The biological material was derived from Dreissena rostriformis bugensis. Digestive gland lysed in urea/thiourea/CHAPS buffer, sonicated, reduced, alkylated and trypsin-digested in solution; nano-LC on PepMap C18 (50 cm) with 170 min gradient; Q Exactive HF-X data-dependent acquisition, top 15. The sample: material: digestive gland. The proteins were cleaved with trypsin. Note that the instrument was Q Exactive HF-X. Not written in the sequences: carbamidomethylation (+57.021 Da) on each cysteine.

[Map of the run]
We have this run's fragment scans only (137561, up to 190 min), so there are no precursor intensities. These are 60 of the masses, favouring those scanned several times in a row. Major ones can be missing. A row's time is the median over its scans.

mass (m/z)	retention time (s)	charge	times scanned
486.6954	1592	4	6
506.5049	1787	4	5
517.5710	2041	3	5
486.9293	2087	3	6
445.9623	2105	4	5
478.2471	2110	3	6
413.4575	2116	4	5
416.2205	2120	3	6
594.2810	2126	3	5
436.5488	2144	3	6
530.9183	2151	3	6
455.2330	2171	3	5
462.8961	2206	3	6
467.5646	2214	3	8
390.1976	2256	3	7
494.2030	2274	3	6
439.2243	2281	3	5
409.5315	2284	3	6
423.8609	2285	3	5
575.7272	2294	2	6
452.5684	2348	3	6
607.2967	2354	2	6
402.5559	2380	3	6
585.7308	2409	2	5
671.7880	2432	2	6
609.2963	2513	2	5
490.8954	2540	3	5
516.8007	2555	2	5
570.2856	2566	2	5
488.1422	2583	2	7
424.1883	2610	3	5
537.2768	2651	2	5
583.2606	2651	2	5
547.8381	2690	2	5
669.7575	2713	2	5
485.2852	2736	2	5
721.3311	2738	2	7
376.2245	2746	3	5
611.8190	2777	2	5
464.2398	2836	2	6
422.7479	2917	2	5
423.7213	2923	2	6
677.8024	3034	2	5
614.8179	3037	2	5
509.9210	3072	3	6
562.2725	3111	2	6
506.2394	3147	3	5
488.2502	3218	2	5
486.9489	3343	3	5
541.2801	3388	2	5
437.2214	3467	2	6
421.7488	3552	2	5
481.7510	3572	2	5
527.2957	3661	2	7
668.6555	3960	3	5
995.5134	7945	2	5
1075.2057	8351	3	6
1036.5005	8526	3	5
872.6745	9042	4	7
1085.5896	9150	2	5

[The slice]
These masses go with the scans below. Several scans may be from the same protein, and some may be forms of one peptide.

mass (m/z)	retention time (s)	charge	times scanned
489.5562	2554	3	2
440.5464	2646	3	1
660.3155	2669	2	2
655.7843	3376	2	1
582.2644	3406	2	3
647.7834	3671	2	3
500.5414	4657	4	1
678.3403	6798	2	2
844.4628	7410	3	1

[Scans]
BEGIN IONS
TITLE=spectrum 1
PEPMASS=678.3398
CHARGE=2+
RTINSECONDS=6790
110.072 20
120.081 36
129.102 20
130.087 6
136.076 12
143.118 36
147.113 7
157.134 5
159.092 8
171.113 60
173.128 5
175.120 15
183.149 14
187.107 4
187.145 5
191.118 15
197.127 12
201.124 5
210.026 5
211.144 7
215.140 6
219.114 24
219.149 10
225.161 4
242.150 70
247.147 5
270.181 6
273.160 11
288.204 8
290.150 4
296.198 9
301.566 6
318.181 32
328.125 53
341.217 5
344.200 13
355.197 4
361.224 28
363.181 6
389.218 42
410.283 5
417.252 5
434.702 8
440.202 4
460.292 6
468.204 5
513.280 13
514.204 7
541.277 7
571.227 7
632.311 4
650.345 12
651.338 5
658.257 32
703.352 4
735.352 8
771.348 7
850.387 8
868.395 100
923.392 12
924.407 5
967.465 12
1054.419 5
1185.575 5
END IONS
Peak annotations:
y(8)	868.395
b(3)	242.150
b(2)	171.113
y(3)	328.125
b(4)	389.218
imm(F)	120.081
a(2)	143.118
y(6)	658.257
int. VAF	318.181
a(4)	361.224
int. AF	219.114
imm(H)	110.072
int. AF-28	191.118
int. PI-28	183.149
int. FVP	344.200
y(9)	967.465
int. VP	197.127
y(8)^2	434.702
imm(W)	159.092
y(8)-18	850.387
y(4)	514.204
int. PISGW	541.277
y(7)	771.348
int. PI	211.144
y(5)	571.227
y(11)	1185.575
int. IS	201.124
int. VAFV	417.252
int. IS-28	173.128
int. PISG	355.197
Interpretation: AVAFVPISGWHGD (near certain)
Protein: Elongation factor 1-alpha (DPMN_070061, A0A9D3Z4Q3, Dreissena polymorpha)

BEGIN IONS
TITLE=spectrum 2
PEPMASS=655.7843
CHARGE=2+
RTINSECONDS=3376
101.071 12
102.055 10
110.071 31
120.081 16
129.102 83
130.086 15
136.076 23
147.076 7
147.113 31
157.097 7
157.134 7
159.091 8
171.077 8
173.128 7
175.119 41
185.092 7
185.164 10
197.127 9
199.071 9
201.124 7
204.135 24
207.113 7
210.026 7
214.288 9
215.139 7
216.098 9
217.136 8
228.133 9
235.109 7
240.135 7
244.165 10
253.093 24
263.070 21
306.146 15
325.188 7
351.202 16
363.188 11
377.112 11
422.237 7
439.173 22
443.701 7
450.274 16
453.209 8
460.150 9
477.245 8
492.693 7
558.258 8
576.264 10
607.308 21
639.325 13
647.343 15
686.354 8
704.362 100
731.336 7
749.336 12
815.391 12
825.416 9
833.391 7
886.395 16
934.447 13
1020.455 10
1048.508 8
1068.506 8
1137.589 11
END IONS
Peak annotations:
y(6)	704.362
y(1)-18	129.102
y(1)	147.113
b(2)	263.070
y(5)	607.308
imm(F)	120.081
y(1)-17	130.086
y(8)	934.447
y(7)-18	815.391
b(3)	377.112
y(3)	363.188
imm(E)	102.055
b(2)-64	199.071
b(4)-18	460.150
int. PPFSE	558.258
y(6)-18	686.354
Interpretation: M(+15.99)DNTEPPFSEK (near certain)
Protein: Elongation factor 1-alpha (DPMN_070061, A0A9D3Z4Q3, Dreissena polymorpha)

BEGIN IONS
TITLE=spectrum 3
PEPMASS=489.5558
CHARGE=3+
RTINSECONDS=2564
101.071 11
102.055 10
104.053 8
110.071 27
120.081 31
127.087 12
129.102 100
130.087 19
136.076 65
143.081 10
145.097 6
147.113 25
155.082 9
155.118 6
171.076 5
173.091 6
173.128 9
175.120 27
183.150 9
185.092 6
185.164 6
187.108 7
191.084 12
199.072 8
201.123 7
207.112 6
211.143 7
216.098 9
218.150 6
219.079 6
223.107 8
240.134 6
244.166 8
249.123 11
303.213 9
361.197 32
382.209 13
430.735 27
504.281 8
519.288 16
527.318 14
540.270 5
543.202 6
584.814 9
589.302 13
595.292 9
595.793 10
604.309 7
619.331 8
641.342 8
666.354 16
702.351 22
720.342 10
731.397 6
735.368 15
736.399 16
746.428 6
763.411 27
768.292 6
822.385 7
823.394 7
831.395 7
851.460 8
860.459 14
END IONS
Against scan 2, the neutral mass is about 156.09 Da heavier. Shifted by that mass: that scan's y(1) to 303.213 (y(2) here), y(3) to 519.288 (y(4) here), y(5) to 763.411 (y(6) here), y(6) to 860.459 (y(7) here).
Peak annotations:
imm(F)	120.081
y(1)	175.120
y(7)^2	430.735
y(6)	763.411
y(5)	666.354
y(4)	519.288
y(7)	860.459
y(6)^2	382.209
int. PFSEK	589.302
imm(E)	102.055
y(2)	303.213
b(2)-64	199.072
imm(M)	104.053
b(5)-64	543.202
Interpretation: M(+15.99)DNTEPPFSEKR (near certain)
Protein: Elongation factor 1-alpha (DPMN_070061, A0A9D3Z4Q3, Dreissena polymorpha)

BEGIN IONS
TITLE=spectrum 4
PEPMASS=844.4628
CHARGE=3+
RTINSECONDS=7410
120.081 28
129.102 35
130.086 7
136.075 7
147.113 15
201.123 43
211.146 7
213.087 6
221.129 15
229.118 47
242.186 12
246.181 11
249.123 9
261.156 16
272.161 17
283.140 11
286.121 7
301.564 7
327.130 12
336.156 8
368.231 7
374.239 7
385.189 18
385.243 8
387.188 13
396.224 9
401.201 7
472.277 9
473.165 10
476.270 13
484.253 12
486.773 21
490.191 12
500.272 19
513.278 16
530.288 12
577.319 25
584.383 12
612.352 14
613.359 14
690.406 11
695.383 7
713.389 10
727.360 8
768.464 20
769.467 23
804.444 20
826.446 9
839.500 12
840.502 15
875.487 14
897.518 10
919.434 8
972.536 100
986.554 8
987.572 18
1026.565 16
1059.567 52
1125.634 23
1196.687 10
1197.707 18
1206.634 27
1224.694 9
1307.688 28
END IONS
Peak annotations:
y(9)	972.536
y(10)	1059.567
b(2)	229.118
a(2)	201.123
y(1)-18	129.102
imm(F)	120.081
y(12)	1307.688
y(11)	1206.634
y(5)	577.319
b(11)	1125.634
y(9)^2	486.773
y(7)	804.444
b(5)	500.272
int. PGMV	385.189
int. TGI	272.161
b(10)	1026.565
int. TF-28	221.129
y(1)	147.113
b(6)	613.359
y(8)	875.487
b(4)	387.188
y(4)	476.270
int. LK	242.186
y(10)^2	530.288
int. PAN	283.140
y(6)	690.406
y(2)	246.181
b(12)	1224.694
a(5)	472.277
int. PANI	396.224
int. TF	249.123
int. TFS	336.156
int. TGIL	385.243
int. ETGI	401.201
int. PGM	286.121
y(1)-17	130.086
Interpretation: VETGILKPGMVVTFSPANITTEVK (near certain)
Protein: Elongation factor 1-alpha (DPMN_070061, A0A9D3Z4Q3, Dreissena polymorpha)

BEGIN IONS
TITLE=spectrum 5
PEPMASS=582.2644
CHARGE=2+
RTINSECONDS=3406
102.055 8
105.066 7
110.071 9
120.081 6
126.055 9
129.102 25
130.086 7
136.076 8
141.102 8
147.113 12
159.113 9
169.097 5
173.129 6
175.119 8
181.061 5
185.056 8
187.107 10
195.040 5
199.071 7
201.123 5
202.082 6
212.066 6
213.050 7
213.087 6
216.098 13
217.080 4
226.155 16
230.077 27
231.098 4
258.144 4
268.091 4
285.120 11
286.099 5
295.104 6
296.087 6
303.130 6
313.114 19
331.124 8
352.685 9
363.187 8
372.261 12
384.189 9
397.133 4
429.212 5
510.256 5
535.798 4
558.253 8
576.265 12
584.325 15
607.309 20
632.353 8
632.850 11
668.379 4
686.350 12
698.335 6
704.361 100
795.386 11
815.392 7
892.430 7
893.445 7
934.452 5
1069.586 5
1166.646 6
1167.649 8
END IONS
Against scan 2, this peptide measures about 147.04 Da lighter. Recurring here: scan 2's y(1), y(3), y(5), y(6) and y(8). Shifted by that mass: that scan's b(3) to 230.077 (b(2) here).
Peak annotations:
y(6)	704.361
b(2)	230.077
y(1)-18	129.102
y(5)	607.309
b(3)-18	313.114
int. NT	216.098
y(1)	147.113
y(6)-18	686.350
y(6)^2	352.685
imm(E)	102.055
y(3)	363.187
b(3)	331.124
int. PPFSE	558.253
y(1)-17	130.086
y(7)-18	815.392
b(2)-17	213.050
int. TE-18	213.087
b(2)-18	212.066
imm(F)	120.081
a(2)	202.082
a(3)	303.130
y(8)	934.452
y(4)	510.256
int. PPFS	429.212
int. TE	231.098
y(2)-18	258.144
Interpretation: DNTEPPFSEK (near certain)
Protein: Elongation factor 1-alpha (DPMN_070061, A0A9D3Z4Q3, Dreissena polymorpha)

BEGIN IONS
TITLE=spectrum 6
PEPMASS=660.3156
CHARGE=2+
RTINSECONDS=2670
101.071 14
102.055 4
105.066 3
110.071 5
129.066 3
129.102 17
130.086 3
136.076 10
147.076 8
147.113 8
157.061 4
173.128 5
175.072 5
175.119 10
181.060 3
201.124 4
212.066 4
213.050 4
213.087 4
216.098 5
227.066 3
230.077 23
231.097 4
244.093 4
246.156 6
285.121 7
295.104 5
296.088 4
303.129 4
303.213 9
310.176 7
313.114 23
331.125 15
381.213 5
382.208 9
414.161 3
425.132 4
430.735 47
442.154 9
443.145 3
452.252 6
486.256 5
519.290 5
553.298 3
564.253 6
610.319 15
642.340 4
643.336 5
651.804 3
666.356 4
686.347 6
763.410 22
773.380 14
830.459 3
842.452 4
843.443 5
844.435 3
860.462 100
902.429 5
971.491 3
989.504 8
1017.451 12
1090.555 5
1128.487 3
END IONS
Relative to scan 5, the neutral mass is about 156.10 Da heavier. The peaks in common include scan 5's b(2) and b(3). Shifted by that mass: scan 5's y(1) to 303.213 (y(2) here), y(3) to 519.290 (y(4) here), y(4) to 666.356 (y(5) here), y(5) to 763.410 (y(6) here), y(6) to 860.462 (y(7) here).
Peak annotations:
y(7)	860.462
y(7)^2	430.735
b(2)	230.077
b(3)-18	313.114
y(6)	763.410
b(3)	331.125
y(1)	175.119
y(2)	303.213
y(6)^2	382.208
b(4)-18	442.154
y(8)	989.504
b(10)-18^2	564.253
int. PPFSEK	686.347
y(8)-18^2	486.256
int. NT	216.098
y(7)-17	843.443
y(9)	1090.555
y(4)	519.290
int. TE	231.097
b(2)-18	212.066
a(3)	303.129
imm(E)	102.055
b(2)-17	213.050
y(5)	666.356
y(7)-18	842.452
int. TE-18	213.087
b(4)-17	443.145
y(8)-18	971.491
precursor-17^2	651.804
b(10)-17	1128.487
Interpretation: DNTEPPFSEKR (near certain)
Protein: Elongation factor 1-alpha (DPMN_070061, A0A9D3Z4Q3, Dreissena polymorpha)

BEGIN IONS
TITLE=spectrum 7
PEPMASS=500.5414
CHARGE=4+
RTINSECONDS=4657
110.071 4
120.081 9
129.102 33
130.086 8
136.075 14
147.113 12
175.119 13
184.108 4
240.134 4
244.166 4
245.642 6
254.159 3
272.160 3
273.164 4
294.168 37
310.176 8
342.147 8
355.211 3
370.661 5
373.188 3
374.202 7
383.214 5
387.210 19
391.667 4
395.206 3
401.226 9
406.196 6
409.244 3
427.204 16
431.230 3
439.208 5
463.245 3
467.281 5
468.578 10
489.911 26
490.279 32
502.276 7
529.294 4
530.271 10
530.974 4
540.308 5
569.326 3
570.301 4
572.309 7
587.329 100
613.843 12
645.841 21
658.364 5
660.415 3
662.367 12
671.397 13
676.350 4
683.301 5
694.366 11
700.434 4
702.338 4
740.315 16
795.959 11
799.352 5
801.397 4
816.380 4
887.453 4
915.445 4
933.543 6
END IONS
Peak annotations:
y(1)-18	129.102
imm(Y)	136.075
y(11)^2	671.397
y(1)	147.113
b(13)^2	795.959
b(4)	530.271
b(3)	401.226
imm(F)	120.081
y(2)	310.176
y(1)-17	130.086
y(6)-18^2	374.202
a(4)	502.276
y(6)^2	383.214
b(5)	658.364
b(13)^3	530.974
b(2)	254.159
y(3)	409.244
Interpretation: RPFEKPLRLPLQDVYK (near certain)
Protein: Elongation factor 1-alpha (DPMN_070061, A0A9D3Z4Q3, Dreissena polymorpha)

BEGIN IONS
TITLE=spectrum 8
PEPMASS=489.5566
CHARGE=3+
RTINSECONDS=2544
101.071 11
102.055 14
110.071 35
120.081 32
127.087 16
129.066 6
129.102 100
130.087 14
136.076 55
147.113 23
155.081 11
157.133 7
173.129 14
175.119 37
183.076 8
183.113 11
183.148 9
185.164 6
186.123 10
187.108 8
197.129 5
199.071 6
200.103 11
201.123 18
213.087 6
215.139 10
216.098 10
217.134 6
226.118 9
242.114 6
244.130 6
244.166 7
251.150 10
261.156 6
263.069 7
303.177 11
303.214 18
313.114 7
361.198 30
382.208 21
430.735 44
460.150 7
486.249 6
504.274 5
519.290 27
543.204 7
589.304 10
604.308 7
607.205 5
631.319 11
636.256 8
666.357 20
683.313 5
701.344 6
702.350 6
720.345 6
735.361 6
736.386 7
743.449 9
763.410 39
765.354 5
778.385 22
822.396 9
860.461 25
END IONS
The same precursor as scan 3 and at about the same time. Recurring here: that scan's y(1), y(2), y(4), y(5), y(6), y(6)^2, y(7) and y(7)^2.
Peak annotations:
y(7)^2	430.735
y(6)	763.410
y(1)	175.119
imm(F)	120.081
y(4)	519.290
y(7)	860.461
y(6)^2	382.208
y(5)	666.357
y(2)	303.214
imm(E)	102.055
b(5)-64	543.204
b(3)-64	313.114
b(2)	263.069
b(4)-18	460.150
b(2)-64	199.071
y(8)-18^2	486.249
b(5)	607.205
Interpretation: M(+15.99)DNTEPPFSEKR (near certain)
Protein: Elongation factor 1-alpha (DPMN_070061, A0A9D3Z4Q3, Dreissena polymorpha)

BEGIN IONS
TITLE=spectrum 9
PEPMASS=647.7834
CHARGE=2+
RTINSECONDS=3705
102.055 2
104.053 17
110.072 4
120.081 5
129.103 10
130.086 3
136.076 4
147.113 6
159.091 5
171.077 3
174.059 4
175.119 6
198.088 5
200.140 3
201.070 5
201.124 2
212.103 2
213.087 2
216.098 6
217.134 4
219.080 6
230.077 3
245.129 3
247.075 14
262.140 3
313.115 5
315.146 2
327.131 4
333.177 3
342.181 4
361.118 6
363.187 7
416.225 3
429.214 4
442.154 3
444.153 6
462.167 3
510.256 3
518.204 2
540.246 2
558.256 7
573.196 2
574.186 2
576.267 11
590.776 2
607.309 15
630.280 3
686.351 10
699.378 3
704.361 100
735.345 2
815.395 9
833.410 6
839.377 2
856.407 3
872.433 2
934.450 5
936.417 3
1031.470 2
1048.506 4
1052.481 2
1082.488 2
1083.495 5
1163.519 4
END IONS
Relative to scan 2, this peptide measures about 16.00 Da lighter. Shared peaks include scan 2's y(1), y(3), y(5), y(6) and y(8). Moved by the same mass: scan 2's b(2) to 247.075, b(3) to 361.118.
Peak annotations:
y(6)	704.361
imm(M)	104.053
y(5)	607.309
b(2)	247.075
y(6)-18	686.351
y(1)-18	129.103
y(7)-18	815.395
y(3)	363.187
int. PPFSE	558.256
b(3)	361.118
y(7)	833.410
int. NT	216.098
y(1)	147.113
b(4)-18	444.153
a(2)	219.080
int. NT-18	198.088
imm(F)	120.081
y(8)	934.450
y(10)	1163.519
int. PF-28	217.134
y(9)	1048.506
int. PPF	342.181
int. PPFS	429.214
int. PF	245.129
int. DN	230.077
y(1)-17	130.086
y(4)	510.256
b(4)	462.167
b(5)-18	573.196
imm(E)	102.055
b(5)-17	574.186
y(9)-17	1031.470
Interpretation: MDNTEPPFSEK (near certain)
Protein: Elongation factor 1-alpha (DPMN_070061, A0A9D3Z4Q3, Dreissena polymorpha)

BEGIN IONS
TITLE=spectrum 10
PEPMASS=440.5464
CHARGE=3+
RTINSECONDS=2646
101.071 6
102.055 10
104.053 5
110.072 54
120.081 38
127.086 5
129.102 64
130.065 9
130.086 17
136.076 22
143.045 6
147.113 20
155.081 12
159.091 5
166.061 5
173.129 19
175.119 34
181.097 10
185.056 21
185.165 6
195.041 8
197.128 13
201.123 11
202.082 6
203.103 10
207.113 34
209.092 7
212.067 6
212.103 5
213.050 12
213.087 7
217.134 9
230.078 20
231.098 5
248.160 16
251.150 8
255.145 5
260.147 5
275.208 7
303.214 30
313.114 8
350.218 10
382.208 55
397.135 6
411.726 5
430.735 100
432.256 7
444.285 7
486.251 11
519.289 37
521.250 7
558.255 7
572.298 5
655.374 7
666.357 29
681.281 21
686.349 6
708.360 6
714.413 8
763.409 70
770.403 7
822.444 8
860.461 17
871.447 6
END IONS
The same neutral mass as scan 6, at another charge and at about the same time. Shared peaks include scan 6's y(1), y(2), y(4), y(5), y(6), y(6)^2, y(7) and y(7)^2.
Peak annotations:
y(7)^2	430.735
y(6)	763.409
y(6)^2	382.208
imm(F)	120.081
y(4)	519.289
y(1)	175.119
y(2)	303.214
y(5)	666.357
b(2)	230.078
y(7)	860.461
b(2)-17	213.050
y(8)-18^2	486.251
imm(E)	102.055
int. TE-28	203.103
b(3)-18	313.114
y(3)	432.256
int. PPFSE	558.255
int. TE-18	213.087
a(2)	202.082
b(2)-18	212.067
int. PPFSEK	686.349
int. TE	231.098
y(4)^2	260.147
Interpretation: DNTEPPFSEKR (near certain)
Protein: Elongation factor 1-alpha (DPMN_070061, A0A9D3Z4Q3, Dreissena polymorpha)

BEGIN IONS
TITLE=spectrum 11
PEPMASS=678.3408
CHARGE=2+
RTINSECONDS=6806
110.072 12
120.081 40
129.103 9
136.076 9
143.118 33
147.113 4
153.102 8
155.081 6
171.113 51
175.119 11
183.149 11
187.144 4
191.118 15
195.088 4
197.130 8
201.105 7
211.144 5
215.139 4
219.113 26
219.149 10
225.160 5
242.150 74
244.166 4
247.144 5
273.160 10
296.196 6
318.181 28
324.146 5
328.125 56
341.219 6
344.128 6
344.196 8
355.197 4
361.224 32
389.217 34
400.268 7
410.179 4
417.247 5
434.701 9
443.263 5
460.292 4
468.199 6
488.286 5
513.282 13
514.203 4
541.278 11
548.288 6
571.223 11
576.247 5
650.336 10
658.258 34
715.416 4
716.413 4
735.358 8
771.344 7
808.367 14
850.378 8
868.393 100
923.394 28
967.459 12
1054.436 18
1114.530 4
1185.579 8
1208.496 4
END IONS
Same precursor as scan 1 and at about the same time. The peaks in common include scan 1's y(3), y(4), y(5), y(6), y(7), y(8), y(8)^2 and y(9).
Peak annotations:
y(8)	868.393
b(3)	242.150
y(3)	328.125
b(2)	171.113
imm(F)	120.081
b(4)	389.217
y(6)	658.258
a(2)	143.118
a(4)	361.224
int. VAF	318.181
int. AF	219.113
int. AF-28	191.118
imm(H)	110.072
y(9)	967.459
int. PI-28	183.149
y(5)	571.223
int. PISGW	541.278
int. FV-28	219.149
y(8)^2	434.701
int. FVP	344.196
int. VP	197.130
b(2)-18	153.102
y(8)-18	850.378
y(7)	771.344
int. SGWH	468.199
int. WH	324.146
int. PI	211.144
int. FV	247.144
int. VAFV	417.247
b(5)	488.286
y(4)	514.203
int. PISG	355.197
int. HG	195.088
a(5)	460.292
y(10)	1114.530
Interpretation: AVAFVPISGWHGD (near certain)
Protein: Elongation factor 1-alpha (DPMN_070061, A0A9D3Z4Q3, Dreissena polymorpha)

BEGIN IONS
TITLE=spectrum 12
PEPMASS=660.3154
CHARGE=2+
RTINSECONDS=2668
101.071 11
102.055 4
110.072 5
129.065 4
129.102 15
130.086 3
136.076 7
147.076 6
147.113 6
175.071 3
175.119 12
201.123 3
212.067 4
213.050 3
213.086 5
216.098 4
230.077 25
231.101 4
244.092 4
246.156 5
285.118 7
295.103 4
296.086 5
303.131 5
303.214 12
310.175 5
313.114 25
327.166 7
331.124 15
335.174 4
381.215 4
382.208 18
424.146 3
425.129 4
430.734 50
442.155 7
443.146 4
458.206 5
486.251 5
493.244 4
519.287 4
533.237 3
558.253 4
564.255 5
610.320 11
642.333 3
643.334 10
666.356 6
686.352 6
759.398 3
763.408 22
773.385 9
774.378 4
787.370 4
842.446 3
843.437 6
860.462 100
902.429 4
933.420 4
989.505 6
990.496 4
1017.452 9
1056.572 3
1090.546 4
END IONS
The same precursor as scan 6 and at about the same time. The peaks in common include that scan's y(4), y(5), y(6), y(6)^2, y(7), y(7)^2, y(8) and y(9).
Peak annotations:
y(7)	860.462
y(7)^2	430.734
b(3)-18	313.114
b(2)	230.077
y(6)	763.408
y(6)^2	382.208
b(3)	331.124
y(2)	303.214
y(1)	175.119
b(4)-18	442.155
y(8)	989.505
int. PPFSEK	686.352
y(7)-17	843.437
y(5)	666.356
b(10)-18^2	564.255
a(3)	303.131
y(8)-18^2	486.251
y(4)	519.287
int. PPFSE	558.253
int. NT	216.098
b(2)-18	212.067
y(9)	1090.546
imm(E)	102.055
b(2)-17	213.050
y(7)-18	842.446
Interpretation: DNTEPPFSEKR (near certain)
Protein: Elongation factor 1-alpha (DPMN_070061, A0A9D3Z4Q3, Dreissena polymorpha)

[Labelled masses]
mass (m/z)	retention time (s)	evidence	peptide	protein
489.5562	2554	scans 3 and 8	M(+15.99)DNTEPPFSEKR	Elongation factor 1-alpha (A0A9D3Z4Q3)
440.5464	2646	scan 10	DNTEPPFSEKR	Elongation factor 1-alpha (A0A9D3Z4Q3)
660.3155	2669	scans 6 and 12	DNTEPPFSEKR	Elongation factor 1-alpha (A0A9D3Z4Q3)
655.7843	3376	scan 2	M(+15.99)DNTEPPFSEK	Elongation factor 1-alpha (A0A9D3Z4Q3)
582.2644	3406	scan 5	DNTEPPFSEK	Elongation factor 1-alpha (A0A9D3Z4Q3)
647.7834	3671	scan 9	MDNTEPPFSEK	Elongation factor 1-alpha (A0A9D3Z4Q3)
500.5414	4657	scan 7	RPFEKPLRLPLQDVYK	Elongation factor 1-alpha (A0A9D3Z4Q3)
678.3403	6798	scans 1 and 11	AVAFVPISGWHGD	Elongation factor 1-alpha (A0A9D3Z4Q3)
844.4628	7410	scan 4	VETGILKPGMVVTFSPANITTEVK	Elongation factor 1-alpha (A0A9D3Z4Q3)

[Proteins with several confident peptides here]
- Scans 1, 2, 3, 4, 5, 6, 7, 8, 9, 10, 11 and 12: 7 peptides of Elongation factor 1-alpha (DPMN_070061, A0A9D3Z4Q3, Dreissena polymorpha). These scans cover residues 155-166, 187-199, 240-255 and 267-290 of its 459 residues.